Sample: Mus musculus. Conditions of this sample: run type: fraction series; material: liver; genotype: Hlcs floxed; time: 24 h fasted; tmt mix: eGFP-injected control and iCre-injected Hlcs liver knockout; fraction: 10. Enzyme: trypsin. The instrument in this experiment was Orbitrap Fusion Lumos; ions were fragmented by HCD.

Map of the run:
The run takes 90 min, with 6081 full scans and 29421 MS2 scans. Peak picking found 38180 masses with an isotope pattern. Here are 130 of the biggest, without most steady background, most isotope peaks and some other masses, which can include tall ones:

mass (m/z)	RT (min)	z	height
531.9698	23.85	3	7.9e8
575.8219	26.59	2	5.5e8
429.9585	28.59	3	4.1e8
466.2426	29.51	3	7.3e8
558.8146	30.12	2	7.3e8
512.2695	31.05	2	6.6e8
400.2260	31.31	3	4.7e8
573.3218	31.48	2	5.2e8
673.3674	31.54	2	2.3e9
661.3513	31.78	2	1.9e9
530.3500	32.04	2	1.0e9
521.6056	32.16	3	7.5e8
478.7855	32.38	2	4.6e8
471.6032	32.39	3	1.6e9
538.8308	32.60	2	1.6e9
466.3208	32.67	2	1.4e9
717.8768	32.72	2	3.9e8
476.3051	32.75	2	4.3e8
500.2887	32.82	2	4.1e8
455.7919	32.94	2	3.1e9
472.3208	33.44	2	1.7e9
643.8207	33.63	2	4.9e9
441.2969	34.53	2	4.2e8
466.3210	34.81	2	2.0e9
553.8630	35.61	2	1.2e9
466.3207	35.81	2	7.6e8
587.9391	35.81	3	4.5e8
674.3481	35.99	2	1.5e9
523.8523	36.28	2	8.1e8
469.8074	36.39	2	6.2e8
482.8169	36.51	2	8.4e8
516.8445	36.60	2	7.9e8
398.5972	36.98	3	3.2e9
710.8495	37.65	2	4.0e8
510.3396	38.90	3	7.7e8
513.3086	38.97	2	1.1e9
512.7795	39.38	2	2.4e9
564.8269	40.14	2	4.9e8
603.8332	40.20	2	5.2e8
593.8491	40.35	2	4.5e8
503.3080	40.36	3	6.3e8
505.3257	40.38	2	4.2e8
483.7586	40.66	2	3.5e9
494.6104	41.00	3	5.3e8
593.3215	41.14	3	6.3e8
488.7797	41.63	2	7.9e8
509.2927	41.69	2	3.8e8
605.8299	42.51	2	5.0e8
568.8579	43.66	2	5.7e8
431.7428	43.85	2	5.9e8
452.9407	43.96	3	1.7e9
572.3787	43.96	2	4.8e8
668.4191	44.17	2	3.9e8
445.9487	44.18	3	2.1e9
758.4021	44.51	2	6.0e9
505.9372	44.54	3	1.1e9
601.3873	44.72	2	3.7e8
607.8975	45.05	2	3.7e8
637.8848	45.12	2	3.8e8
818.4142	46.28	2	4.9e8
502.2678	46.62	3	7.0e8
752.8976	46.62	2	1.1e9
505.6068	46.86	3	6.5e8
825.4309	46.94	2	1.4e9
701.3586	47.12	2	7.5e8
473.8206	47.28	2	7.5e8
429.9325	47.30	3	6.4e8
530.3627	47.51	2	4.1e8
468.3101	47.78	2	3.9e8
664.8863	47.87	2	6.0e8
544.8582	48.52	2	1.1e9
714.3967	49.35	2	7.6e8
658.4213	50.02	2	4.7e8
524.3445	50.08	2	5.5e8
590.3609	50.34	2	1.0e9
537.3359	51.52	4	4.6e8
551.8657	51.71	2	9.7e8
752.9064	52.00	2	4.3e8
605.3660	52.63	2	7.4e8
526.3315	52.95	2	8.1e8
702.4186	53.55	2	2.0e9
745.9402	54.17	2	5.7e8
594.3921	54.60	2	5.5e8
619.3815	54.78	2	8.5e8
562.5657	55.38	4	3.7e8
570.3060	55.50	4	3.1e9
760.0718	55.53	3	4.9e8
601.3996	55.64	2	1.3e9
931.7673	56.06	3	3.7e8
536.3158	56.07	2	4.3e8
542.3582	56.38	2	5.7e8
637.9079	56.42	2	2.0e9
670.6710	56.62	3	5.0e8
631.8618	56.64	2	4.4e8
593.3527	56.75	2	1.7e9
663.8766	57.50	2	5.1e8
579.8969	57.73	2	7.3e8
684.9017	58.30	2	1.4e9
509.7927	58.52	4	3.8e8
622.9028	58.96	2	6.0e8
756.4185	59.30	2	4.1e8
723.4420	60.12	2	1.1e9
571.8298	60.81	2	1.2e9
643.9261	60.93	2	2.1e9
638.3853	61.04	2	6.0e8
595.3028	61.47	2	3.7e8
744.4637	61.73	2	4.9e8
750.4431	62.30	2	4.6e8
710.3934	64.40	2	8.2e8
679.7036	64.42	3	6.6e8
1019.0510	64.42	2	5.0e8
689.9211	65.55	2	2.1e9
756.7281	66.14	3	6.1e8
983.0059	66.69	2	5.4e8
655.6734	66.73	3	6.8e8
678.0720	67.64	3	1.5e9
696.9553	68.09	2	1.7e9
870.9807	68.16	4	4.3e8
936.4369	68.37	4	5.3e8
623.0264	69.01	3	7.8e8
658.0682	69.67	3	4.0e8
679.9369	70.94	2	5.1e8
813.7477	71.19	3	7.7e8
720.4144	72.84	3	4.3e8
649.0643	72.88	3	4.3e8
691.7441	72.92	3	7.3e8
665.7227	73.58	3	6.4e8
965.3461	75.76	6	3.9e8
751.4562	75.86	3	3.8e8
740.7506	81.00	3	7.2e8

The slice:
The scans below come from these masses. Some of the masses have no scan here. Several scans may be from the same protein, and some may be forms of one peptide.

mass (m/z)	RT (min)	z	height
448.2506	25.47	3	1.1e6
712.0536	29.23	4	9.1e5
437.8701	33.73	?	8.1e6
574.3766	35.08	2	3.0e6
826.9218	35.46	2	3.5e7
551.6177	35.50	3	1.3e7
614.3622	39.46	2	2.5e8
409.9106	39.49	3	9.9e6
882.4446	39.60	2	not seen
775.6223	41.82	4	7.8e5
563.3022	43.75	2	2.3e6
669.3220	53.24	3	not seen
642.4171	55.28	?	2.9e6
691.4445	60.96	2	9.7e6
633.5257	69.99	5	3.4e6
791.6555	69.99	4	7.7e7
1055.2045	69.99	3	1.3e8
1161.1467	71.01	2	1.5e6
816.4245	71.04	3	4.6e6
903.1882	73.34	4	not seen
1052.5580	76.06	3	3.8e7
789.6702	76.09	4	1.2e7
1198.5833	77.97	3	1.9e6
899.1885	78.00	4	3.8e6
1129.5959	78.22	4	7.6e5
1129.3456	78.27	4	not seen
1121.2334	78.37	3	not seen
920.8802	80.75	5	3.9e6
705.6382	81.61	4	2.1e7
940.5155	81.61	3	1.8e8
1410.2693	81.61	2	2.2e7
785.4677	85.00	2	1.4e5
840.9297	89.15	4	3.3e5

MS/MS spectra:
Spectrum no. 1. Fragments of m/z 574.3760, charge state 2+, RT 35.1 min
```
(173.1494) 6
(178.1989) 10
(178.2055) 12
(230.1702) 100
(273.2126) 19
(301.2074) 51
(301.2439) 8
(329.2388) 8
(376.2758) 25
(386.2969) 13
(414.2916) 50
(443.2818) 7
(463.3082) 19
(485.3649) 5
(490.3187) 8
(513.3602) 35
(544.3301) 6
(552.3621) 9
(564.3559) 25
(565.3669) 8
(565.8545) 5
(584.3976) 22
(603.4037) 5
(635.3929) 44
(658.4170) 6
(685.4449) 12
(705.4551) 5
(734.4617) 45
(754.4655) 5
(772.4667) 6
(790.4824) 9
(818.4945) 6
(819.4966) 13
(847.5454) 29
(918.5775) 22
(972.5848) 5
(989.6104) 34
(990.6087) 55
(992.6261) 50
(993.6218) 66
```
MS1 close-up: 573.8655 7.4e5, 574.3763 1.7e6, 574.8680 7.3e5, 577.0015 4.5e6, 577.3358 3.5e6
Putative IDs: {"[TMT6plex]-AIVATSK[TMT6plex]": "99%"}
Protein: Platelet endothelial cell adhesion molecule (Pecam1, Q08481)
Fragment assignments: 376.2758 [y1]; 463.3082 [y2]; 564.3559 [y3]; 635.3929 [y4]; 734.4617 [y5]; 847.5454 [y6]; 301.2074 [b1]; 414.2916 [b2]; 513.3602 [b3]; 584.3976 [b4]; 685.4449 [b5]; 754.4655 [b6-H2O]; 273.2126 [a1]; 386.2969 [a2]; 485.3649 [a3]; 565.3669 [precursor-H2O 2+]; 230.1702 [whole tag]

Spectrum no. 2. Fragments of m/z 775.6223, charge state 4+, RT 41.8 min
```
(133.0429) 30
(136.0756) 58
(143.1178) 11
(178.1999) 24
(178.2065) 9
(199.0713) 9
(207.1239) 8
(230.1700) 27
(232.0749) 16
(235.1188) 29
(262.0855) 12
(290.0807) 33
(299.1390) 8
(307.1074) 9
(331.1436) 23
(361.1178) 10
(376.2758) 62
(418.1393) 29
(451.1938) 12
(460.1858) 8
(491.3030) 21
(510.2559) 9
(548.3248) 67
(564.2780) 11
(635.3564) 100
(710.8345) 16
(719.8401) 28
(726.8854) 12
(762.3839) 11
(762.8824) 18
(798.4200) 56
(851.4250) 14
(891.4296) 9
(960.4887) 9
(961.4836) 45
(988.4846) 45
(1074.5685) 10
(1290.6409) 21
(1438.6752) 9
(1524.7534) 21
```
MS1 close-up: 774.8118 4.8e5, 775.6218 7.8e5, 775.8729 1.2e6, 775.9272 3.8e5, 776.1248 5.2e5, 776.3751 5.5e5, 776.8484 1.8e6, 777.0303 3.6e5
Putative IDs: {"VAC[Carbamidomethyl]EQPPSVENGVAHPHSEIYYSGDK[TMT6plex]": "90%"}
Protein: Coagulation factor XIII B chain (F13b, Q07968)
Fragment assignments: 376.2758 [y1]; 491.3030 [y2]; 548.3248 [y3]; 635.3564 [y4]; 798.4200 [y5]; 961.4836 [y6]; 1074.5685 [y7]; 1290.6409 [y9]; 1524.7534 [y11]; 762.8824 [y11 2+]; 331.1436 [b3]; 460.1858 [b4]; 1438.6752 [b14]; 143.1178 [a2]; 207.1239 [internal-HP-CO]; 232.0749 [internal-AC[Carbamidomethyl]]; 235.1188 [internal-HP]; 262.0855 [internal-C[Carbamidomethyl]E-CO]; 290.0807 [internal-C[Carbamidomethyl]E]; 361.1178 [internal-AC[Carbamidomethyl]E]; 418.1393 [internal-C[Carbamidomethyl]EQ]; 451.1938 [internal-PHSE]; 510.2559 [internal-PPSVE]; 564.2780 [internal-PHSEI]; 133.0429 [C(cam) immonium]; 136.0756 [Y immonium]; 230.1700 [whole tag]

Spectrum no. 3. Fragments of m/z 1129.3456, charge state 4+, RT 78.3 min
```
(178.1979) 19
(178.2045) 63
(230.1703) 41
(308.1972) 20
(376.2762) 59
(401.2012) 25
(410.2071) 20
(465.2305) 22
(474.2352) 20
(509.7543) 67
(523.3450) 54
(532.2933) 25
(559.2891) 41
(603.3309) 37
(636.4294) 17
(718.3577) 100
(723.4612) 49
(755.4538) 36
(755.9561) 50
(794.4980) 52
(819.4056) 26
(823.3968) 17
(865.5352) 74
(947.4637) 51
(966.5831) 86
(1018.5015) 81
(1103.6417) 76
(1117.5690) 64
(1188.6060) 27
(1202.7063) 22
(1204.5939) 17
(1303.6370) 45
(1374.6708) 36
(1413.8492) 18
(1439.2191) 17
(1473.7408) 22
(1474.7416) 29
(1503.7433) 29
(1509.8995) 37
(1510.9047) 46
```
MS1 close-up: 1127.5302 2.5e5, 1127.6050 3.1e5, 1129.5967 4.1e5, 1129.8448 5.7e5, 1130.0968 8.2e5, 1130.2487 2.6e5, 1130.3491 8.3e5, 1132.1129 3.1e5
Putative IDs: {"[TMT6plex]-SGSAADTQAVADAVTYQLGFHSIELNEPPLVHTAASLFK[TMT6plex]": "99%"}
Protein: Proteasome subunit beta type-6 (Psmb6, Q60692)
Fragment assignments: 376.2762 [y1]; 523.3450 [y2]; 636.4294 [y3]; 723.4612 [y4]; 794.4980 [y5]; 865.5352 [y6]; 966.5831 [y7]; 1103.6417 [y8]; 1202.7063 [y9]; 1509.8995 [y12]; 755.4538 [y12 2+]; 532.2933 [b4]; 603.3309 [b5]; 718.3577 [b6]; 819.4056 [b7]; 947.4637 [b8]; 1018.5015 [b9]; 1117.5690 [b10]; 1188.6060 [b11]; 1303.6370 [b12]; 1374.6708 [b13]; 1473.7408 [b14]; 308.1972 [internal-PPL]; 230.1703 [whole tag]; 755.9561 [y12 2+ M+1]; 1474.7416 [b14 M+1]; 1510.9047 [y12 M+1]

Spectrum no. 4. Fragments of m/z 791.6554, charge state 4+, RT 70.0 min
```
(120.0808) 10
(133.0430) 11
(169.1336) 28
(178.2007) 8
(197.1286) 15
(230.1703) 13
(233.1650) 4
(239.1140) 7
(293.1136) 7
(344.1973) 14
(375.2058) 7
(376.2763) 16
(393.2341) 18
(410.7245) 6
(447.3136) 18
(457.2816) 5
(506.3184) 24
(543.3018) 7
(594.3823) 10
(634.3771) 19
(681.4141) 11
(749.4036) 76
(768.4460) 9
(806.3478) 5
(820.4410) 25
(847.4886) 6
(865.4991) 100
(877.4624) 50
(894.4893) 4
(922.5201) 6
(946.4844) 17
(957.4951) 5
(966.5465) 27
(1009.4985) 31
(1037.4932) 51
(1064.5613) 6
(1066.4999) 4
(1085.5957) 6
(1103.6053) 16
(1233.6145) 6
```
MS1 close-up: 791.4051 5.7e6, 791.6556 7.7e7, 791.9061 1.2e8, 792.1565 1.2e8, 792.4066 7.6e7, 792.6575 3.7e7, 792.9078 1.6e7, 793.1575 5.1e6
Putative IDs: {"[TMT6plex]-YLQDAGC[Carbamidomethyl]PVFLYEFQHTPSSFAK[TMT6plex]": "99%"}
Protein: Carboxylesterase 3A (Ces3a, Q63880)
Fragment assignments: 376.2763 [y1]; 447.3136 [y2]; 594.3823 [y3]; 681.4141 [y4]; 768.4460 [y5]; 865.4991 [y6]; 966.5465 [y7]; 1103.6053 [y8]; 393.2341 [b1]; 506.3184 [b2]; 634.3771 [b3]; 749.4036 [b4]; 820.4410 [b5]; 877.4624 [b6]; 1037.4932 [b7]; 1233.6145 [b9]; 847.4886 [y6-H2O]; 1085.5957 [y8-H2O]; 543.3018 [y8-H2O 2+]; 957.4951 [y14-NH3 2+]; 1009.4985 [a7]; 169.1336 [internal-PV-CO]; 197.1286 [internal-PV]; 239.1140 [internal-HT]; 293.1136 [internal-YE]; 344.1973 [internal-PVF]; 457.2816 [internal-PVFL]; 120.0808 [F immonium]; 133.0430 [C(cam) immonium]; 230.1703 [whole tag]

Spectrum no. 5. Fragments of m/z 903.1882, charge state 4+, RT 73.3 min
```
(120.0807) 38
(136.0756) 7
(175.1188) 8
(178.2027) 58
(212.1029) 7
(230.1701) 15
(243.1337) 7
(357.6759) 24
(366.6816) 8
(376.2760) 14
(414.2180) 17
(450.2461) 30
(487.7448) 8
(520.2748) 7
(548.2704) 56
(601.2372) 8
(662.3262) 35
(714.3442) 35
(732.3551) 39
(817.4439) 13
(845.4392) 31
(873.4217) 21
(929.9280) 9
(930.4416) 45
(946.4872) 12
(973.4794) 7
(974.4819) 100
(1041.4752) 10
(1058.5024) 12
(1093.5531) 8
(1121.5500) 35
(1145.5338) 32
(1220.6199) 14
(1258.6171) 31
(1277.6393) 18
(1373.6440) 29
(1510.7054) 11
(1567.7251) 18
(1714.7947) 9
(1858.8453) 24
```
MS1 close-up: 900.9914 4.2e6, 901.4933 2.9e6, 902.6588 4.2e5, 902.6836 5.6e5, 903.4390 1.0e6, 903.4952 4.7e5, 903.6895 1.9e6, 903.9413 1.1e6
Putative IDs: {"[TMT6plex]-ASC[Carbamidomethyl]PSLEFVGLM[Oxidation]TIGSFGHDLSQGPNPDFQR": "99%"}
Protein: Pyridoxal phosphate homeostasis protein (Plpbp, Q9Z2Y8)
Fragment assignments: 175.1188 [y1]; 450.2461 [y3]; 662.3262 [y5]; 873.4217 [y7]; 930.4416 [y8]; 1058.5024 [y9]; 1145.5338 [y10]; 1258.6171 [y11]; 1373.6440 [y12]; 1510.7054 [y13]; 1567.7251 [y14]; 1714.7947 [y15]; 1858.8453 [y17]; 929.9280 [y17 2+]; 548.2704 [b3]; 732.3551 [b5]; 845.4392 [b6]; 974.4819 [b7]; 1121.5500 [b8]; 1220.6199 [b9]; 1277.6393 [b10]; 1041.4752 [y9-NH3]; 714.3442 [b5-H2O]; 520.2748 [a3]; 817.4439 [a6]; 946.4872 [a7]; 1093.5531 [a8]; 212.1029 [internal-PN]; 243.1337 [internal-LE]; 120.0807 [F immonium]; 230.1701 [whole tag]

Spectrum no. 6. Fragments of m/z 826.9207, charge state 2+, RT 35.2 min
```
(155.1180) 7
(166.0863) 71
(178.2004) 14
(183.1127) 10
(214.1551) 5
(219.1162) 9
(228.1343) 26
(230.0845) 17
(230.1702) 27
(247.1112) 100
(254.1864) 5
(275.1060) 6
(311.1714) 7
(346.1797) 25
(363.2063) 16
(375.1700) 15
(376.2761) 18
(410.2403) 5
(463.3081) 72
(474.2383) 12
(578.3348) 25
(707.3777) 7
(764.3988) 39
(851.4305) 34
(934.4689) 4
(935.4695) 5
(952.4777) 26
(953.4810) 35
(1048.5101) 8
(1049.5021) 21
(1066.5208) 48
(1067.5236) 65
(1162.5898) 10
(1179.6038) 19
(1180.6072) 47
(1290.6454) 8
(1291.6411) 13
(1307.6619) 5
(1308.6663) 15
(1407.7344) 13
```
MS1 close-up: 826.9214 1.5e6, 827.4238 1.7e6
Putative IDs: {"VM[Oxidation]VQINTSGEDSK[TMT6plex]": "99%"}
Protein: Pyridoxal phosphate homeostasis protein (Plpbp, Q9Z2Y8)
Fragment assignments: 376.2761 [y1]; 463.3081 [y2]; 578.3348 [y3]; 707.3777 [y4]; 764.3988 [y5]; 851.4305 [y6]; 952.4777 [y7]; 1066.5208 [y8]; 1179.6038 [y9]; 1307.6619 [y10]; 247.1112 [b2]; 346.1797 [b3]; 474.2383 [b4]; 934.4689 [y7-H2O]; 1048.5101 [y8-H2O]; 1049.5021 [y8-NH3]; 1162.5898 [y9-NH3]; 1290.6454 [y10-NH3]; 183.1127 [b2-CH4SO]; 410.2403 [b4-CH4SO]; 219.1162 [a2]; 228.1343 [internal-VQ]; 375.1700 [internal-M[Oxidation]VQ]; 230.1702 [whole tag]

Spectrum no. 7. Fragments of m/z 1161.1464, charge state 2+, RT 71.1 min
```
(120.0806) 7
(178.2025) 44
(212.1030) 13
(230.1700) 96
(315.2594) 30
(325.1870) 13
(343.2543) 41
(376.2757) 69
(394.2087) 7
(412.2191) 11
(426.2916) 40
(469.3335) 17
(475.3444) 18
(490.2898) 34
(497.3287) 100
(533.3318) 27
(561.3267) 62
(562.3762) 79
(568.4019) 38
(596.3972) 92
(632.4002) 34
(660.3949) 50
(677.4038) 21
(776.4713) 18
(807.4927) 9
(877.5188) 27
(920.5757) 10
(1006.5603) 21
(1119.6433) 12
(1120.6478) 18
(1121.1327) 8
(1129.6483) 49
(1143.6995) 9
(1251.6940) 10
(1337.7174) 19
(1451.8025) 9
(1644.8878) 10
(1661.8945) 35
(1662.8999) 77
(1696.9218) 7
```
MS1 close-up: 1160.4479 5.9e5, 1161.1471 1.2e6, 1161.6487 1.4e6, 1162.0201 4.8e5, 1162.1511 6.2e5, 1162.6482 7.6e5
Putative IDs: {"[TMT6plex]-LM[Oxidation]AVPNLSMLETVDSVK[TMT6plex]": "99%"}
Protein: Pyridoxal phosphate homeostasis protein (Plpbp, Q9Z2Y8)
Fragment assignments: 376.2757 [y1]; 475.3444 [y2]; 562.3762 [y3]; 677.4038 [y4]; 776.4713 [y5]; 877.5188 [y6]; 1006.5603 [y7]; 1119.6433 [y8]; 1337.7174 [y10]; 1661.8945 [y13]; 343.2543 [b1]; 490.2898 [b2]; 561.3267 [b3]; 660.3949 [b4]; 1644.8878 [b13]; 426.2916 [b2-CH4SO]; 497.3287 [b3-CH4SO]; 596.3972 [b4-CH4SO]; 807.4927 [b6-CH4SO]; 920.5757 [b7-CH4SO]; 315.2594 [a1]; 533.3318 [a3]; 632.4002 [a4]; 212.1030 [internal-PN]; 325.1870 [internal-PNL]; 412.2191 [internal-PNLS]; 230.1700 [whole tag]

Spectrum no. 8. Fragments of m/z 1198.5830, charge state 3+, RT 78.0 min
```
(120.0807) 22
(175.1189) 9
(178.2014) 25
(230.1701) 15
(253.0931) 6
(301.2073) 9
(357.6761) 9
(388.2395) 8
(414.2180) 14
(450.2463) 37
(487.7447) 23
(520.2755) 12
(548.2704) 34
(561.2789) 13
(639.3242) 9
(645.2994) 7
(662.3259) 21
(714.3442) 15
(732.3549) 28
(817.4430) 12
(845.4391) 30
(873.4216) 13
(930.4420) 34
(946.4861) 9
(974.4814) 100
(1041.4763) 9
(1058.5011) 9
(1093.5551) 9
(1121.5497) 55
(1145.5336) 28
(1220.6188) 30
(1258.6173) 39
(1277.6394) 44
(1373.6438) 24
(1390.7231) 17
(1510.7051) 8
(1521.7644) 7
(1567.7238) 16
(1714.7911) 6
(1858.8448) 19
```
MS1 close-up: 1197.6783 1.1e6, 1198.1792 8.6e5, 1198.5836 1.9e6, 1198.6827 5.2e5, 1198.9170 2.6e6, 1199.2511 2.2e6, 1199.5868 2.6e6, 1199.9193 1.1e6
Against scan 5, this peptide measures about 16.00 Da lighter. The peaks in common include that scan's y9, y10, y11, y12, y13, y14, y15 and y17.
Putative IDs: {"[TMT6plex]-ASC[Carbamidomethyl]PSLEFVGLMTIGSFGHDLSQGPNPDFQR": "99%"}
Protein: Pyridoxal phosphate homeostasis protein (Plpbp, Q9Z2Y8)
Fragment assignments: 175.1189 [y1]; 450.2463 [y3]; 662.3259 [y5]; 873.4216 [y7]; 930.4420 [y8]; 1058.5011 [y9]; 1145.5336 [y10]; 1258.6173 [y11]; 1373.6438 [y12]; 1510.7051 [y13]; 1567.7238 [y14]; 1714.7911 [y15]; 1858.8448 [y17]; 301.2073 [b1]; 388.2395 [b2]; 548.2704 [b3]; 732.3549 [b5]; 845.4391 [b6]; 974.4814 [b7]; 1121.5497 [b8]; 1220.6188 [b9]; 1277.6394 [b10]; 1390.7231 [b11]; 1521.7644 [b12]; 645.2994 [y5-NH3]; 1041.4763 [y9-NH3]; 714.3442 [b5-H2O]; 520.2755 [a3]; 817.4430 [a6]; 946.4861 [a7]; 1093.5551 [a8]; 253.0931 [internal-HD]; 120.0807 [F immonium]; 230.1701 [whole tag]

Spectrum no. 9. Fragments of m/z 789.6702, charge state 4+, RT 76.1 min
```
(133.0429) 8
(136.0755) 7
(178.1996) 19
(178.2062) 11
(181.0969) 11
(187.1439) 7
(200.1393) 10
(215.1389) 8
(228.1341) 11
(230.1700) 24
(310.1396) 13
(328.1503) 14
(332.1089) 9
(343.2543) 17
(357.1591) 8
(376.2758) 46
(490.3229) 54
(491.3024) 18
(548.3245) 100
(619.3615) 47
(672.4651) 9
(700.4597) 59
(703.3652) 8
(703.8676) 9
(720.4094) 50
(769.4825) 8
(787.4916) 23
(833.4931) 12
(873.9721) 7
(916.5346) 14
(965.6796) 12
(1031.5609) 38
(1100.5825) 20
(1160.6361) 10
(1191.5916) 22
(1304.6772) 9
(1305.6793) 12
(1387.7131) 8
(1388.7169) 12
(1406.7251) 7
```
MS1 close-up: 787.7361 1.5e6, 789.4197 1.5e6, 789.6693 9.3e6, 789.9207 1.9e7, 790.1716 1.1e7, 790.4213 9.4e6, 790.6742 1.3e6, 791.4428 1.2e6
Putative IDs: {"[TMT6plex]-IFPISEDC[Carbamidomethyl]LTLNIYSPTEITAGDK[TMT6plex]": "99%"}
Protein: Carboxylesterase 3A (Ces3a, Q63880) (or a close relative)
Fragment assignments: 376.2758 [y1]; 491.3024 [y2]; 548.3245 [y3]; 619.3615 [y4]; 720.4094 [y5]; 833.4931 [y6]; 1160.6361 [y9]; 343.2543 [b1]; 490.3229 [b2]; 700.4597 [b4]; 787.4916 [b5]; 916.5346 [b6]; 1031.5609 [b7]; 1191.5916 [b8]; 1304.6772 [b9]; 769.4825 [b5-H2O]; 1387.7131 [b10-H2O]; 672.4651 [a4]; 187.1439 [internal-LT-CO]; 200.1393 [internal-LN-CO]; 215.1389 [internal-LT]; 228.1341 [internal-LN]; 310.1396 [internal-PTE-H2O]; 328.1503 [internal-PTE]; 332.1089 [internal-SED]; 133.0429 [C(cam) immonium]; 136.0755 [Y immonium]; 230.1700 [whole tag]; 1305.6793 [b9 M+1]; 1388.7169 [b10-H2O M+1]

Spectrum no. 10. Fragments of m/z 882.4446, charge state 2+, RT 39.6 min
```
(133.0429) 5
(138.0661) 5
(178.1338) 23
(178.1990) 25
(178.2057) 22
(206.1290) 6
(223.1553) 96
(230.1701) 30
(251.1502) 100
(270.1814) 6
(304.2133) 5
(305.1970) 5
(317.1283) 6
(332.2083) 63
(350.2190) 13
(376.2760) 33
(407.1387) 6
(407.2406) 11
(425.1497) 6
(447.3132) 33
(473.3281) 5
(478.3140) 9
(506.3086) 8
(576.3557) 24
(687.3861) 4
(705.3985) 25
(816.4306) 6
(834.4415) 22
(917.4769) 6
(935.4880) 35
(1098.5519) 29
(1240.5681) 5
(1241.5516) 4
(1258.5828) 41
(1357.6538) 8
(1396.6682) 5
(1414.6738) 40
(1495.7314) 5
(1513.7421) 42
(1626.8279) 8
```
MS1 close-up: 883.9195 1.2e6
Putative IDs: {"HLVGVC[Carbamidomethyl]YTEEEAK[TMT6plex]": "99%"}
Protein: Cytochrome c1, heme protein, mitochondrial (Cyc1, Q9D0M3)
Fragment assignments: 376.2760 [y1]; 447.3132 [y2]; 576.3557 [y3]; 705.3985 [y4]; 834.4415 [y5]; 935.4880 [y6]; 1098.5519 [y7]; 1258.5828 [y8]; 1357.6538 [y9]; 1414.6738 [y10]; 1513.7421 [y11]; 1626.8279 [y12]; 251.1502 [b2]; 350.2190 [b3]; 407.2406 [b4]; 506.3086 [b5]; 687.3861 [y4-H2O]; 816.4306 [y5-H2O]; 917.4769 [y6-H2O]; 1240.5681 [y8-H2O]; 1241.5516 [y8-NH3]; 1396.6682 [y10-H2O]; 1495.7314 [y11-H2O]; 332.2083 [b3-H2O]; 223.1553 [a2]; 478.3140 [a5]; 270.1814 [internal-LVG]; 317.1283 [internal-GVC[Carbamidomethyl]]; 407.1387 [internal-C[Carbamidomethyl]YT-H2O]; 425.1497 [internal-C[Carbamidomethyl]YT]; 133.0429 [C(cam) immonium]; 230.1701 [whole tag]

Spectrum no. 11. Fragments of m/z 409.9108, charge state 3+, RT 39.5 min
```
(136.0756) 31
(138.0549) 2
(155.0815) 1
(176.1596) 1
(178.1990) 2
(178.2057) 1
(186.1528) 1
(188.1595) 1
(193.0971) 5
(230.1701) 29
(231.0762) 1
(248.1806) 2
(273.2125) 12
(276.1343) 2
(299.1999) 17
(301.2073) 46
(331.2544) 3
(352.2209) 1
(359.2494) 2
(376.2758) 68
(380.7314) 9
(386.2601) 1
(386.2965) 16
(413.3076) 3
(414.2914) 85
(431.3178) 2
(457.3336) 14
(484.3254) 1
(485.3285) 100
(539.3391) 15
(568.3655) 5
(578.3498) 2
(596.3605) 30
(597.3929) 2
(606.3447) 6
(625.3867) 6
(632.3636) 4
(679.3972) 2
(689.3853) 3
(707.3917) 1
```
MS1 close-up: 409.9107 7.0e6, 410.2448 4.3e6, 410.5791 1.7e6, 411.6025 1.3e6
Putative IDs: {"[TMT6plex]-ALAM[Oxidation]GYK[TMT6plex]": "99%"}
Protein: Trifunctional enzyme subunit beta, mitochondrial (Hadhb, Q99JY0)
Fragment assignments: 376.2758 [y1]; 539.3391 [y2]; 596.3605 [y3]; 301.2073 [b1]; 414.2914 [b2]; 485.3285 [b3]; 632.3636 [b4]; 689.3853 [b5]; 359.2494 [y1-NH3]; 578.3498 [y3-H2O]; 679.3972 [y4-CH4SO]; 568.3655 [b4-CH4SO]; 625.3867 [b5-CH4SO]; 273.2125 [a1]; 386.2965 [a2]; 457.3336 [a3]; 136.0756 [Y immonium]; 230.1701 [whole tag]

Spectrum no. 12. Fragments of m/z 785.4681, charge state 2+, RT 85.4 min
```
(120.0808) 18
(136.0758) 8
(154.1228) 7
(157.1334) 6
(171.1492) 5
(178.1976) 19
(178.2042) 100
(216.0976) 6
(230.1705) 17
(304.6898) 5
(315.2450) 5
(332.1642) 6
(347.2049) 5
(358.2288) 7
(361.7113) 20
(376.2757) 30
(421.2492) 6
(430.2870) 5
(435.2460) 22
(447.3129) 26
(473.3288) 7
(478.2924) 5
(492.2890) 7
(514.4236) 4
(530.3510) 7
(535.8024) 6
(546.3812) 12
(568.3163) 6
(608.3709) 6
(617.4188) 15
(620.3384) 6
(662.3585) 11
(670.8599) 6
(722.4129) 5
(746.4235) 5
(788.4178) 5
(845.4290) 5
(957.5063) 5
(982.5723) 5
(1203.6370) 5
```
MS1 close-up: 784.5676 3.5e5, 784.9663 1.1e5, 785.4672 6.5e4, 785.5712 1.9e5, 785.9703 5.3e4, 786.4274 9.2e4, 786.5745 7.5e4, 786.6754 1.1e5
Putative IDs: no confident match

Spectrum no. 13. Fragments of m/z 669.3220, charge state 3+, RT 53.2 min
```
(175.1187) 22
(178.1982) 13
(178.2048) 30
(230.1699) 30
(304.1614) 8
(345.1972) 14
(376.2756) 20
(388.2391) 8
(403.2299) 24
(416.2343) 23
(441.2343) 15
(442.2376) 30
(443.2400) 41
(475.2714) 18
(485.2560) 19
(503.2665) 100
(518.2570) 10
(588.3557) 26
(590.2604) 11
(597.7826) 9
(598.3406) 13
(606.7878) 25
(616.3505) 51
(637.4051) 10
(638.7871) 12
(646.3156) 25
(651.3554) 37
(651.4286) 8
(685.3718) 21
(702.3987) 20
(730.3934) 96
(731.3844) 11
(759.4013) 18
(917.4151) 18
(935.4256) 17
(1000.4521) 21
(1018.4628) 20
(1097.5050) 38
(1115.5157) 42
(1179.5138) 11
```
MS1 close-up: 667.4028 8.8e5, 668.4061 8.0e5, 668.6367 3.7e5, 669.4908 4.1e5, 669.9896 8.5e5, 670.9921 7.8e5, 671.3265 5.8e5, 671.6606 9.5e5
Putative IDs: {"[TMT6plex]-DASINPPM[Dioxidation]C[Carbamidomethyl]LQDVER": "90%"}
Protein: Carboxylesterase 3A (Ces3a, Q63880)
Fragment assignments: 175.1187 [y1]; 304.1614 [y2]; 403.2299 [y3]; 518.2570 [y4]; 646.3156 [y5]; 759.4013 [y6]; 1179.5138 [y9]; 590.2604 [y9 2+]; 638.7871 [y10 2+]; 345.1972 [b1]; 416.2343 [b2]; 503.2665 [b3]; 616.3505 [b4]; 730.3934 [b5]; 485.2560 [b3-H2O]; 598.3406 [b4-H2O]; 388.2391 [a2]; 475.2714 [a3]; 588.3557 [a4]; 702.3987 [a5]; 230.1699 [whole tag]

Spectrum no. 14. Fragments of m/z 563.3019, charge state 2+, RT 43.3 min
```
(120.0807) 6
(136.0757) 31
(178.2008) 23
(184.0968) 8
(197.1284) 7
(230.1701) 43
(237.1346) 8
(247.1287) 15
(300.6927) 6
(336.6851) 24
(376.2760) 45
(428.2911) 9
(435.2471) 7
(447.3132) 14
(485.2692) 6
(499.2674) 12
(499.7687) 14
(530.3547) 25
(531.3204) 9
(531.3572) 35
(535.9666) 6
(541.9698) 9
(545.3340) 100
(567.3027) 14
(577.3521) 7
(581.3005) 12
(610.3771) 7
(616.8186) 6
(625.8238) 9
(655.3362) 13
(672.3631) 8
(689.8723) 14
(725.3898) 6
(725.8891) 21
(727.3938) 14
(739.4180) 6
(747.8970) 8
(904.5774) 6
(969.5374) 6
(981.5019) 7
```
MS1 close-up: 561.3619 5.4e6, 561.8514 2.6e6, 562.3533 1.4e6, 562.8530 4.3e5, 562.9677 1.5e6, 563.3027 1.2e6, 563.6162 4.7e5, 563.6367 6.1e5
Putative IDs: unassigned

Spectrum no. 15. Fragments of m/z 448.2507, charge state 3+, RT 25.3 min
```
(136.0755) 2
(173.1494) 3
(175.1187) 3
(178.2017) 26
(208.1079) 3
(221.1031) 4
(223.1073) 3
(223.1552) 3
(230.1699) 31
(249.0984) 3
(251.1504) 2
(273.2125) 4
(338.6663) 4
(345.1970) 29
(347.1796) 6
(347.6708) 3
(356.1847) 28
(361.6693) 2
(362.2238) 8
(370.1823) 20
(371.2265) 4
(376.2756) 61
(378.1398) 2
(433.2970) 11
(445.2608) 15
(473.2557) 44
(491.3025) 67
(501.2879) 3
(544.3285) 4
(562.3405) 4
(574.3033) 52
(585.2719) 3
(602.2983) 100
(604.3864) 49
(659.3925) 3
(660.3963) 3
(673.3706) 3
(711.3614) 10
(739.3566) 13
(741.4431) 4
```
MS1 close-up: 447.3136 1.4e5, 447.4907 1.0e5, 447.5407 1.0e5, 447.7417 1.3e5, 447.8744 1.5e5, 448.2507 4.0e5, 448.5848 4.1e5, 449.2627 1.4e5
Putative IDs: {"[TMT6plex]-DQEHLDK[TMT6plex]": "99%"}
Protein: p53 and DNA damage-regulated protein 1 (Pdrg1, P59048)
Fragment assignments: 376.2756 [y1]; 491.3025 [y2]; 604.3864 [y3]; 741.4431 [y4]; 371.2265 [y4 2+]; 345.1970 [b1]; 473.2557 [b2]; 602.2983 [b3]; 739.3566 [b4]; 370.1823 [b4 2+]; 362.2238 [y4-H2O 2+]; 585.2719 [b3-NH3]; 361.6693 [b4-NH3 2+]; 445.2608 [a2]; 574.3033 [a3]; 711.3614 [a4]; 223.1552 [internal-HL-CO]; 251.1504 [internal-HL]; 230.1699 [whole tag]

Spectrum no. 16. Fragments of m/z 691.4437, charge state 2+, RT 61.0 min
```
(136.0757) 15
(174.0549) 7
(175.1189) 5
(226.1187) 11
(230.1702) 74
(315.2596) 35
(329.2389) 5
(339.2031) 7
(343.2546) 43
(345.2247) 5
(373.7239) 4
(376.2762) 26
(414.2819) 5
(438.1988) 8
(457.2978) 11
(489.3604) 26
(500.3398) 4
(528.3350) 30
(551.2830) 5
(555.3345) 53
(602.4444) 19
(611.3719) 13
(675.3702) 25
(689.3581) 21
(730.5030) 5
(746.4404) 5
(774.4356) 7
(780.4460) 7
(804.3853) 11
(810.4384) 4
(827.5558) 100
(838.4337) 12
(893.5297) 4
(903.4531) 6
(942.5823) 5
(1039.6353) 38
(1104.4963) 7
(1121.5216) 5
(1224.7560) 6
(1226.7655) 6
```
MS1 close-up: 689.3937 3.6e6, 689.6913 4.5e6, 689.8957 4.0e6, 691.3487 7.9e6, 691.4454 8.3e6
Putative IDs: {"[TMT6plex]-LPDPQILK[TMT6plex]": "99%"}
Protein: Progranulin (Grn, P28798)
Fragment assignments: 376.2762 [y1]; 489.3604 [y2]; 602.4444 [y3]; 730.5030 [y4]; 827.5558 [y5]; 414.2819 [y5 2+]; 942.5823 [y6]; 1039.6353 [y7]; 343.2546 [b1]; 555.3345 [b3]; 780.4460 [b5]; 893.5297 [b6]; 315.2596 [a1]; 226.1187 [internal-PQ]; 339.2031 [internal-PQI]; 438.1988 [internal-PDPQ]; 551.2830 [internal-PDPQI]; 230.1702 [whole tag]

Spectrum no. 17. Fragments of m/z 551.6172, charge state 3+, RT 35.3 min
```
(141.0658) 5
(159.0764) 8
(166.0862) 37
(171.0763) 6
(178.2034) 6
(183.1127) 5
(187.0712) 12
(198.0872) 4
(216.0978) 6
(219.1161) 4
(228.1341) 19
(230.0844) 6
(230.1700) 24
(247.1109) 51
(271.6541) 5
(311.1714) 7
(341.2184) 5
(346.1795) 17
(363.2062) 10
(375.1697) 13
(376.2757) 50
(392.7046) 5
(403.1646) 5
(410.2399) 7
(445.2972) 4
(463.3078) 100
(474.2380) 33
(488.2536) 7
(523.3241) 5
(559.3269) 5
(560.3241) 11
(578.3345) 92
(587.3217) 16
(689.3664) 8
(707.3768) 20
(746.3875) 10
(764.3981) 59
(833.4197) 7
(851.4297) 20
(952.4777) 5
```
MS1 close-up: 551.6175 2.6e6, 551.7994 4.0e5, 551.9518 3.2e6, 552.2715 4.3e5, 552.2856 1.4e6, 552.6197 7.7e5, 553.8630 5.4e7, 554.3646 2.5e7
The same neutral mass as scan 6, at another charge and at about the same time. Shared peaks include scan 6's b4, y1, y2, y3, y4, y5, y6 and y7.
Putative IDs: {"VM[Oxidation]VQINTSGEDSK[TMT6plex]": "99%"}
Protein: Pyridoxal phosphate homeostasis protein (Plpbp, Q9Z2Y8)
Fragment assignments: 376.2757 [y1]; 463.3078 [y2]; 578.3345 [y3]; 707.3768 [y4]; 764.3981 [y5]; 851.4297 [y6]; 952.4777 [y7]; 247.1109 [b2]; 346.1795 [b3]; 474.2380 [b4]; 587.3217 [b5]; 445.2972 [y2-H2O]; 560.3241 [y3-H2O]; 689.3664 [y4-H2O]; 746.3875 [y5-H2O]; 833.4197 [y6-H2O]; 183.1127 [b2-CH4SO]; 410.2399 [b4-CH4SO]; 523.3241 [b5-CH4SO]; 219.1161 [a2]; 559.3269 [a5]; 159.0764 [internal-GE-CO]; 187.0712 [internal-GE]; 198.0872 [internal-NT-H2O]; 216.0978 [internal-NT]; 228.1341 [internal-VQ]; 341.2184 [internal-VQI]; 375.1697 [internal-M[Oxidation]VQ]; 488.2536 [internal-M[Oxidation]VQI]; 230.1700 [whole tag]

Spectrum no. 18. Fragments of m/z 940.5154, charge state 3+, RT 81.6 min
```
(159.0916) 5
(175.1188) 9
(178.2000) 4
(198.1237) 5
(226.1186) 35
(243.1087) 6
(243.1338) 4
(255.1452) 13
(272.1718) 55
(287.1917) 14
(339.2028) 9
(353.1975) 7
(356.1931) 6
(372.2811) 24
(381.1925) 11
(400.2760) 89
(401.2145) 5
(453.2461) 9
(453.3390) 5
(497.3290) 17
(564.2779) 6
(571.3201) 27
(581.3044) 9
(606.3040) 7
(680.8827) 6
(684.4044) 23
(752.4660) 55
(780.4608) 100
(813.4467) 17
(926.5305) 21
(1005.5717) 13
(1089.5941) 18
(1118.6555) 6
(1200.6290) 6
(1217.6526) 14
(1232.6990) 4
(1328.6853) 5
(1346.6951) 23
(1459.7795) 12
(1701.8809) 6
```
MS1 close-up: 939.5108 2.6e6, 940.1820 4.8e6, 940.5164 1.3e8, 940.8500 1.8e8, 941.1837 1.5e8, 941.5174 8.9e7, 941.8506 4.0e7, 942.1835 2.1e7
Putative IDs: {"[TMT6plex]-GLPPWPQLNQLEQYLEIGLEPR": "99%"}
Protein: Carboxylesterase 3A (Ces3a, Q63880)
Fragment assignments: 175.1188 [y1]; 272.1718 [y2]; 401.2145 [y3]; 571.3201 [y5]; 684.4044 [y6]; 813.4467 [y7]; 926.5305 [y8]; 1089.5941 [y9]; 1217.6526 [y10]; 1346.6951 [y11]; 1459.7795 [y12]; 1701.8809 [y14]; 287.1917 [b1]; 400.2760 [b2]; 497.3290 [b3]; 780.4608 [b5]; 1005.5717 [b7]; 1118.6555 [b8]; 1232.6990 [b9]; 255.1452 [y2-NH3]; 1200.6290 [y10-NH3]; 1328.6853 [y11-H2O]; 372.2811 [a2]; 752.4660 [a5]; 198.1237 [internal-PQ-CO]; 226.1186 [internal-PQ]; 243.1087 [internal-NQ]; 243.1338 [internal-LE]; 339.2028 [internal-PQL]; 356.1931 [internal-QLN]; 381.1925 [internal-PPW]; 453.2461 [internal-PQLN]; 581.3044 [internal-PQLNQ]; 606.3040 [internal-PPWPQ]; 159.0916 [W immonium]

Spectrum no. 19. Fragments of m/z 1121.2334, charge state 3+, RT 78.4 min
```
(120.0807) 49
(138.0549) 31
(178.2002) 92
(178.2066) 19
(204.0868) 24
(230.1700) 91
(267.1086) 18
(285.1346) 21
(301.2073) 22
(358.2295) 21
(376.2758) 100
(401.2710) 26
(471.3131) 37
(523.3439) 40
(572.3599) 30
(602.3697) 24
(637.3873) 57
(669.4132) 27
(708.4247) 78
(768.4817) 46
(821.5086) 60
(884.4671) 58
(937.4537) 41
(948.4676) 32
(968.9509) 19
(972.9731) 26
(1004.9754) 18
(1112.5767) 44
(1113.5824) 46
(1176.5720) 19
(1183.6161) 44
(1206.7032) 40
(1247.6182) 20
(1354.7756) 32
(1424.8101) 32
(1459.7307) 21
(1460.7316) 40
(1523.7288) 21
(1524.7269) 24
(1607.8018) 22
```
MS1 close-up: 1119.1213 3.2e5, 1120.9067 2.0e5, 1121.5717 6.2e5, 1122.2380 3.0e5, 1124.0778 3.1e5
Putative IDs: {"[TMT6plex]-AGLTM[Oxidation]NDIDAFEFHEAFSGQILANFK[TMT6plex] with an M+1 precursor": "80%", "none of these": "20%"}
Protein: Trifunctional enzyme subunit beta, mitochondrial (Hadhb, Q99JY0), if the peptide is right
Fragment assignments: 376.2758 [y1]; 523.3439 [y2]; 637.3873 [y3]; 708.4247 [y4]; 821.5086 [y5]; 1206.7032 [y9]; 1424.8101 [y11]; 301.2073 [b1]; 358.2295 [b2]; 471.3131 [b3]; 572.3599 [b4]; 948.4676 [b7]; 1176.5720 [b9]; 1247.6182 [b10]; 1523.7288 [b12]; 968.9509 [b15 2+]; 884.4671 [b7-CH4SO]; 1112.5767 [b9-CH4SO]; 1183.6161 [b10-CH4SO]; 1459.7307 [b12-CH4SO]; 267.1086 [internal-HE]; 285.1346 [internal-FH]; 120.0807 [F immonium]; 230.1700 [whole tag]; 1113.5824 [b9-CH4SO M+1]; 1460.7316 [b12-CH4SO M+1]; 1524.7269 [b12 M+1]

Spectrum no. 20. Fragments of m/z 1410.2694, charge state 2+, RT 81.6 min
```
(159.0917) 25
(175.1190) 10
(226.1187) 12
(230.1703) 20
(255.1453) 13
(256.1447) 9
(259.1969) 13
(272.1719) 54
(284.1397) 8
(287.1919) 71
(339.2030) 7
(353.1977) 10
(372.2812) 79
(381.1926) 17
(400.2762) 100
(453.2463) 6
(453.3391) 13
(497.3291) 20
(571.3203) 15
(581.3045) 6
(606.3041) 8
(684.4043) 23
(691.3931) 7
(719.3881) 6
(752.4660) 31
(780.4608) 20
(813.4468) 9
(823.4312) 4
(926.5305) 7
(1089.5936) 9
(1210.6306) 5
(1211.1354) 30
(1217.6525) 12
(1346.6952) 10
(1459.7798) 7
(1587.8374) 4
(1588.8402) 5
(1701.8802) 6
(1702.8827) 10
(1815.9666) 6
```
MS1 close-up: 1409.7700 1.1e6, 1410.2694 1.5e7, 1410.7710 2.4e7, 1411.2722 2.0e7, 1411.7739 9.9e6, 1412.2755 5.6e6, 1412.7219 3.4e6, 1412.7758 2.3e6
Same neutral mass as scan 18, at another charge and at about the same time. Shared peaks include that scan's y6, y7, y8, y9, y10, y11, y12 and y14.
Putative IDs: {"[TMT6plex]-GLPPWPQLNQLEQYLEIGLEPR": "99%"}
Protein: Carboxylesterase 3A (Ces3a, Q63880)
Fragment assignments: 175.1190 [y1]; 272.1719 [y2]; 571.3203 [y5]; 684.4043 [y6]; 813.4468 [y7]; 926.5305 [y8]; 1089.5936 [y9]; 1217.6525 [y10]; 1346.6952 [y11]; 1459.7798 [y12]; 1587.8374 [y13]; 1701.8802 [y14]; 1210.6306 [y20 2+]; 287.1919 [b1]; 400.2762 [b2]; 497.3291 [b3]; 780.4608 [b5]; 255.1453 [y2-NH3]; 259.1969 [a1]; 372.2812 [a2]; 752.4660 [a5]; 226.1187 [internal-PQ]; 256.1447 [internal-PW-CO]; 284.1397 [internal-PW]; 339.2030 [internal-PQL]; 381.1926 [internal-PPW]; 453.2463 [internal-PQLN]; 581.3045 [internal-PQLNQ]; 606.3041 [internal-PPWPQ]; 719.3881 [internal-PPWPQL]; 159.0917 [W immonium]; 230.1703 [whole tag]; 1588.8402 [y13 M+1]; 1702.8827 [y14 M+1]

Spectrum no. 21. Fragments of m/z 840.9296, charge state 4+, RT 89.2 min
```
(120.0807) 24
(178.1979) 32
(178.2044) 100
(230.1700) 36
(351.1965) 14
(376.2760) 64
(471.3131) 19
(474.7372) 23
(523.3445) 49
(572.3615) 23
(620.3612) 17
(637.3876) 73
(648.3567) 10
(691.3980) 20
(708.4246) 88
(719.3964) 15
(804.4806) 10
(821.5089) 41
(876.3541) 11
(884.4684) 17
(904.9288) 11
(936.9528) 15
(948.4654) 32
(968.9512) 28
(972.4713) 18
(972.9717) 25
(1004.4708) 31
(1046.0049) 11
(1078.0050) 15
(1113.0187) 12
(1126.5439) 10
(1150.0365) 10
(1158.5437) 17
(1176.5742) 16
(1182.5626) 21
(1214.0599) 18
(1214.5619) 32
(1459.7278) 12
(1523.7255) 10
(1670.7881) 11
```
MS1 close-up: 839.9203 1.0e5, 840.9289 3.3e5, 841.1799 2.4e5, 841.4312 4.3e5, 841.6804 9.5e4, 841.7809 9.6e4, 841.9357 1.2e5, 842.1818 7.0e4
Putative IDs: {"[TMT6plex]-AGLTM[Oxidation]NDIDAFEFHEAFSGQILANFK[TMT6plex]": "99%"}
Protein: Trifunctional enzyme subunit beta, mitochondrial (Hadhb, Q99JY0)
Fragment assignments: 376.2760 [y1]; 523.3445 [y2]; 637.3876 [y3]; 708.4246 [y4]; 821.5089 [y5]; 471.3131 [b3]; 572.3615 [b4]; 719.3964 [b5]; 948.4654 [b7]; 1176.5742 [b9]; 1523.7255 [b12]; 1670.7881 [b13]; 968.9512 [b15 2+]; 1004.4708 [b16 2+]; 1078.0050 [b17 2+]; 1150.0365 [b19 2+]; 1214.0599 [b20 2+]; 620.3612 [y3-NH3]; 691.3980 [y4-NH3]; 804.4806 [y5-NH3]; 884.4684 [b7-CH4SO]; 1459.7278 [b12-CH4SO]; 120.0807 [F immonium]; 230.1700 [whole tag]; 1214.5619 [b20 2+ M+1]

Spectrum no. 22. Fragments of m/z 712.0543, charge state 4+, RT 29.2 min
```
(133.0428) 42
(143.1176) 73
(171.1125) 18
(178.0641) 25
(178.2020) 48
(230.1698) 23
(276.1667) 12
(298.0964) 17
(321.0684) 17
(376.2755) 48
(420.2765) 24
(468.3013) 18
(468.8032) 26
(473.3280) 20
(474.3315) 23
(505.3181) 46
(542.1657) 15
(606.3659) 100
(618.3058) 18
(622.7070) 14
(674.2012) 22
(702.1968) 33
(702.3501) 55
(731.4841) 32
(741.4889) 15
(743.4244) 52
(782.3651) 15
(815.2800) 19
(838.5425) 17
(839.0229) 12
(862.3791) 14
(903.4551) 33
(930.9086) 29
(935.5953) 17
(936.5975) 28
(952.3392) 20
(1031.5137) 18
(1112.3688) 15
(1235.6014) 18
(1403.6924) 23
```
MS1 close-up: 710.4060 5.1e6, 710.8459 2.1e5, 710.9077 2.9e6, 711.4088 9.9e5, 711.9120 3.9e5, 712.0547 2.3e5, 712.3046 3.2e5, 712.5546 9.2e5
Putative IDs: {"AVC[Carbamidomethyl]C[Carbamidomethyl]EDHIHC[Carbamidomethyl]C[Carbamidomethyl]PAGFQC[Carbamidomethyl]HTEK[TMT6plex]": "99%"}
Protein: Progranulin (Grn, P28798)
Fragment assignments: 376.2755 [y1]; 505.3181 [y2]; 606.3659 [y3]; 743.4244 [y4]; 903.4551 [y5]; 1031.5137 [y6]; 1235.6014 [y8]; 618.3058 [y8 2+]; 1403.6924 [y10]; 702.3501 [y10 2+]; 782.3651 [y11 2+]; 862.3791 [y12 2+]; 930.9086 [y13 2+]; 839.0229 [y18 3+]; 171.1125 [b2]; 143.1176 [a2]; 298.0964 [internal-HC[Carbamidomethyl]]; 321.0684 [internal-C[Carbamidomethyl]C[Carbamidomethyl]]; 542.1657 [internal-C[Carbamidomethyl]EDH]; 133.0428 [C(cam) immonium]; 230.1698 [whole tag]

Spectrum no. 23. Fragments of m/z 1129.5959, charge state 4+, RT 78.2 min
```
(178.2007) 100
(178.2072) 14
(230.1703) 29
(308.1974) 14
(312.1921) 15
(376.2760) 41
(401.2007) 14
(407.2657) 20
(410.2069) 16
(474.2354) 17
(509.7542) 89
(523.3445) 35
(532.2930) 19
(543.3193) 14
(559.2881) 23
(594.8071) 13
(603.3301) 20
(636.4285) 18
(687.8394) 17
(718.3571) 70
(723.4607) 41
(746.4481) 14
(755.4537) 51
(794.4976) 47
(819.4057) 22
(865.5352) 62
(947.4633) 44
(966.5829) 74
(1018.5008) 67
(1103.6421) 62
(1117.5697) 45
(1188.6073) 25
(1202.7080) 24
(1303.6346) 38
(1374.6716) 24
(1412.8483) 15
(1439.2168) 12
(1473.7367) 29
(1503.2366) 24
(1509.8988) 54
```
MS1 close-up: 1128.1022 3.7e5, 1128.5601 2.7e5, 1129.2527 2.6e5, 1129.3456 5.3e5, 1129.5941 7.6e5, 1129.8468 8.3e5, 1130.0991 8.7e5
Putative IDs: {"[TMT6plex]-SGSAADTQAVADAVTYQLGFHSIELNEPPLVHTAASLFK[TMT6plex] with an M+1 precursor": "90%"}
Protein: Proteasome subunit beta type-6 (Psmb6, Q60692)
Fragment assignments: 376.2760 [y1]; 523.3445 [y2]; 636.4285 [y3]; 723.4607 [y4]; 794.4976 [y5]; 865.5352 [y6]; 966.5829 [y7]; 1103.6421 [y8]; 1202.7080 [y9]; 1412.8483 [y11]; 1509.8988 [y12]; 755.4537 [y12 2+]; 532.2930 [b4]; 603.3301 [b5]; 718.3571 [b6]; 819.4057 [b7]; 947.4633 [b8]; 1018.5008 [b9]; 1117.5697 [b10]; 1188.6073 [b11]; 1303.6346 [b12]; 1374.6716 [b13]; 1473.7367 [b14]; 1503.2366 [b27 2+]; 543.3193 [y8-H2O 2+]; 746.4481 [y12-H2O 2+]; 308.1974 [internal-PPL]; 407.2657 [internal-PPLV]; 230.1703 [whole tag]

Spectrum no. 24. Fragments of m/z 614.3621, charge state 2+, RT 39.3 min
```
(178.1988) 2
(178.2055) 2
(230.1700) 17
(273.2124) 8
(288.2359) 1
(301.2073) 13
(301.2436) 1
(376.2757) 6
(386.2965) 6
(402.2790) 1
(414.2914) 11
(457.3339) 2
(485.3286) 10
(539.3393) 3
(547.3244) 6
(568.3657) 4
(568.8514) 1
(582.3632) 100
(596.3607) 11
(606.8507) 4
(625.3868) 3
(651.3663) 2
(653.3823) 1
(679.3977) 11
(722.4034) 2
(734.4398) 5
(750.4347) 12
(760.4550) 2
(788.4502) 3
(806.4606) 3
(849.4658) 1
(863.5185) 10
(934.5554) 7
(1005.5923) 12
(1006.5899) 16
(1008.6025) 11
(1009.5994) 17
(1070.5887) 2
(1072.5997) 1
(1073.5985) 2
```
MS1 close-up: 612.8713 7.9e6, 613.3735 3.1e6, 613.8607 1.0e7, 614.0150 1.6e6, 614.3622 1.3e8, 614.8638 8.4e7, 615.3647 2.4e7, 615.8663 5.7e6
Same neutral mass as scan 11, in a different charge state and at about the same time. The peaks in common include scan 11's b1, b2, b3, y1, y2 and y3.
Putative IDs: {"[TMT6plex]-ALAM[Oxidation]GYK[TMT6plex]": "99%"}
Protein: Trifunctional enzyme subunit beta, mitochondrial (Hadhb, Q99JY0)
Fragment assignments: 376.2757 [y1]; 539.3393 [y2]; 596.3607 [y3]; 301.2073 [b1]; 414.2914 [b2]; 485.3286 [b3]; 679.3977 [y4-CH4SO]; 750.4347 [y5-CH4SO]; 863.5185 [y6-CH4SO]; 568.3657 [b4-CH4SO]; 625.3868 [b5-CH4SO]; 788.4502 [b6-CH4SO]; 273.2124 [a1]; 386.2965 [a2]; 457.3339 [a3]; 582.3632 [precursor-CH4SO 2+]; 230.1700 [whole tag]

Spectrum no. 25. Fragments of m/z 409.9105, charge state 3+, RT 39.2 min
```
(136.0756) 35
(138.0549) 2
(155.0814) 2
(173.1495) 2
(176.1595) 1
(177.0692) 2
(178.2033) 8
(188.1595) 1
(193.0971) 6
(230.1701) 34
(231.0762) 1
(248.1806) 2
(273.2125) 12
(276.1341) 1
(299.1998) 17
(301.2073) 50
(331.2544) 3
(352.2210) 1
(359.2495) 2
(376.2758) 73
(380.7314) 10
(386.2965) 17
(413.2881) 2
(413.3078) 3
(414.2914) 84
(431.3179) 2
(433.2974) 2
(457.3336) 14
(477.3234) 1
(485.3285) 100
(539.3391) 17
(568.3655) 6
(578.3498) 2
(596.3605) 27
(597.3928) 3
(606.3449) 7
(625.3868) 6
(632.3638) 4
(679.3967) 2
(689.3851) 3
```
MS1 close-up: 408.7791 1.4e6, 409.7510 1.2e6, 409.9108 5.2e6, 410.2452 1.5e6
Same neutral mass as scan 24, in a different charge state and at about the same time. Recurring here: that scan's b1, b2, b3, y1, y2 and y3.
Putative IDs: {"[TMT6plex]-ALAM[Oxidation]GYK[TMT6plex]": "99%"}
Protein: Trifunctional enzyme subunit beta, mitochondrial (Hadhb, Q99JY0)
Fragment assignments: 376.2758 [y1]; 539.3391 [y2]; 596.3605 [y3]; 301.2073 [b1]; 414.2914 [b2]; 485.3285 [b3]; 632.3638 [b4]; 689.3851 [b5]; 359.2495 [y1-NH3]; 578.3498 [y3-H2O]; 679.3967 [y4-CH4SO]; 568.3655 [b4-CH4SO]; 625.3868 [b5-CH4SO]; 273.2125 [a1]; 386.2965 [a2]; 457.3336 [a3]; 136.0756 [Y immonium]; 230.1701 [whole tag]

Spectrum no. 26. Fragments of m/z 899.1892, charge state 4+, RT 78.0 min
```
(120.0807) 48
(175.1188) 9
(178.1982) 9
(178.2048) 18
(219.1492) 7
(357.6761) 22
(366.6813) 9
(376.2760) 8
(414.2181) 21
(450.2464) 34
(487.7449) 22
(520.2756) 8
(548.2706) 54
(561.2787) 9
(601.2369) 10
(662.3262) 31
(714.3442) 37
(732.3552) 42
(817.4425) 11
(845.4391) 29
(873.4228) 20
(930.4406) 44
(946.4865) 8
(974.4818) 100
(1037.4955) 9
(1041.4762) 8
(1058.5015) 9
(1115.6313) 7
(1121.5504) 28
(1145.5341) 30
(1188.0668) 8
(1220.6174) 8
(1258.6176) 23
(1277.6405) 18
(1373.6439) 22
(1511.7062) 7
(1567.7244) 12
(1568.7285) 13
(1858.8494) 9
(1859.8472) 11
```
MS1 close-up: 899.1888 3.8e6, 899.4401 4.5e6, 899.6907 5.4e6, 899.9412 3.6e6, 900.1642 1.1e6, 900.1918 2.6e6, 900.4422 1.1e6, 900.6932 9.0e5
The same neutral mass as scan 8, at another charge and at about the same time. Shared peaks include scan 8's y7, y8, y9, y10, y11, y12, y14 and y17.
Putative IDs: {"[TMT6plex]-ASC[Carbamidomethyl]PSLEFVGLMTIGSFGHDLSQGPNPDFQR": "99%"}
Protein: Pyridoxal phosphate homeostasis protein (Plpbp, Q9Z2Y8)
Fragment assignments: 175.1188 [y1]; 450.2464 [y3]; 662.3262 [y5]; 873.4228 [y7]; 930.4406 [y8]; 1058.5015 [y9]; 1145.5341 [y10]; 1258.6176 [y11]; 1373.6439 [y12]; 1567.7244 [y14]; 1858.8494 [y17]; 548.2706 [b3]; 732.3552 [b5]; 845.4391 [b6]; 974.4818 [b7]; 1121.5504 [b8]; 1220.6174 [b9]; 1277.6405 [b10]; 1041.4762 [y9-NH3]; 714.3442 [b5-H2O]; 520.2756 [a3]; 817.4425 [a6]; 946.4865 [a7]; 120.0807 [F immonium]; 1568.7285 [y14 M+1]; 1859.8472 [y17 M+1]

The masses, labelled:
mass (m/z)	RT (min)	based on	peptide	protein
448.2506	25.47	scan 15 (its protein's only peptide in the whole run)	[TMT6plex]-DQEHLDK[TMT6plex]	Pdrg1 (rests on one peptide)
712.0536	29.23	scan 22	AVC[Carbamidomethyl]C[Carbamidomethyl]EDHIHC[Carbamidomethyl]C[Carbamidomethyl]PAGFQC[Carbamidomethyl]HTEK[TMT6plex]	Grn
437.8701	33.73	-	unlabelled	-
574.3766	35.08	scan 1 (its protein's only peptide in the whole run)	[TMT6plex]-AIVATSK[TMT6plex]	Pecam1 (rests on one peptide)
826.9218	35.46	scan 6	VM[Oxidation]VQINTSGEDSK[TMT6plex]	Plpbp
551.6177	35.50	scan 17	VM[Oxidation]VQINTSGEDSK[TMT6plex]	Plpbp
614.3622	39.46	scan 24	[TMT6plex]-ALAM[Oxidation]GYK[TMT6plex]	Hadhb
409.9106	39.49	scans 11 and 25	[TMT6plex]-ALAM[Oxidation]GYK[TMT6plex]	Hadhb
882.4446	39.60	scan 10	HLVGVC[Carbamidomethyl]YTEEEAK[TMT6plex]	Cyc1
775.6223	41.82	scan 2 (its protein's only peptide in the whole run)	VAC[Carbamidomethyl]EQPPSVENGVAHPHSEIYYSGDK[TMT6plex]	F13b (rests on one peptide)
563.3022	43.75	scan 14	unlabelled	-
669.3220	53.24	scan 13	[TMT6plex]-DASINPPM[Dioxidation]C[Carbamidomethyl]LQDVER	Ces3a
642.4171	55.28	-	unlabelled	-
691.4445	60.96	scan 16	[TMT6plex]-LPDPQILK[TMT6plex]	Grn
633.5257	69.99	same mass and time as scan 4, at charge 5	[TMT6plex]-YLQDAGC[Carbamidomethyl]PVFLYEFQHTPSSFAK[TMT6plex]	Ces3a
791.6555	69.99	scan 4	[TMT6plex]-YLQDAGC[Carbamidomethyl]PVFLYEFQHTPSSFAK[TMT6plex]	Ces3a
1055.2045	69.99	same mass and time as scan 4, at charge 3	[TMT6plex]-YLQDAGC[Carbamidomethyl]PVFLYEFQHTPSSFAK[TMT6plex]	Ces3a
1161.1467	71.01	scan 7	[TMT6plex]-LM[Oxidation]AVPNLSMLETVDSVK[TMT6plex]	Plpbp
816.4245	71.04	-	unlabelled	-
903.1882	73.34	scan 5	[TMT6plex]-ASC[Carbamidomethyl]PSLEFVGLM[Oxidation]TIGSFGHDLSQGPNPDFQR	Plpbp
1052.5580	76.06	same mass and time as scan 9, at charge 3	[TMT6plex]-IFPISEDC[Carbamidomethyl]LTLNIYSPTEITAGDK[TMT6plex]	Ces3a (or a close relative)
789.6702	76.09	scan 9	[TMT6plex]-IFPISEDC[Carbamidomethyl]LTLNIYSPTEITAGDK[TMT6plex]	Ces3a (or a close relative)
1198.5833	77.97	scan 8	[TMT6plex]-ASC[Carbamidomethyl]PSLEFVGLMTIGSFGHDLSQGPNPDFQR	Plpbp
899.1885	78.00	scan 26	[TMT6plex]-ASC[Carbamidomethyl]PSLEFVGLMTIGSFGHDLSQGPNPDFQR	Plpbp
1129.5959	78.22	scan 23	[TMT6plex]-SGSAADTQAVADAVTYQLGFHSIELNEPPLVHTAASLFK[TMT6plex] with an M+1 precursor	Psmb6
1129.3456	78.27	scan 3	[TMT6plex]-SGSAADTQAVADAVTYQLGFHSIELNEPPLVHTAASLFK[TMT6plex]	Psmb6
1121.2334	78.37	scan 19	[TMT6plex]-AGLTM[Oxidation]NDIDAFEFHEAFSGQILANFK[TMT6plex] with an M+1 precursor (uncertain)	Hadhb, if the peptide is right
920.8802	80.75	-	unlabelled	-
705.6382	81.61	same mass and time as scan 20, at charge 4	[TMT6plex]-GLPPWPQLNQLEQYLEIGLEPR	Ces3a
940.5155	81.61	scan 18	[TMT6plex]-GLPPWPQLNQLEQYLEIGLEPR	Ces3a
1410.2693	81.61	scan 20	[TMT6plex]-GLPPWPQLNQLEQYLEIGLEPR	Ces3a
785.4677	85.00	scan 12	unlabelled	-
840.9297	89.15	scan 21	[TMT6plex]-AGLTM[Oxidation]NDIDAFEFHEAFSGQILANFK[TMT6plex]	Hadhb

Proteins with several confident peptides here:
- Scans 4, 9, 13, 18 and 20: 4 peptides of Carboxylesterase 3A (Ces3a, Q63880). These scans cover residues 92-106, 120-143, 428-450 and 513-534 of its 571 residues. 1 of the peptides could also come from a close relative.
- Scans 5, 6, 7, 8, 17 and 26: 3 peptides of Pyridoxal phosphate homeostasis protein (Plpbp, Q9Z2Y8). These scans cover residues 105-121, 141-153 and 170-200 of its 274 residues.
- Scans 11, 21, 24 and 25: 2 peptides of Trifunctional enzyme subunit beta, mitochondrial (Hadhb, Q99JY0). These scans cover residues 327-333 and 367-392 of its 475 residues. Scan 19 may belong here too.
- Scans 16 and 22: 2 peptides of Progranulin (Grn, P28798). These scans cover residues 310-330 and 352-359 of its 589 residues.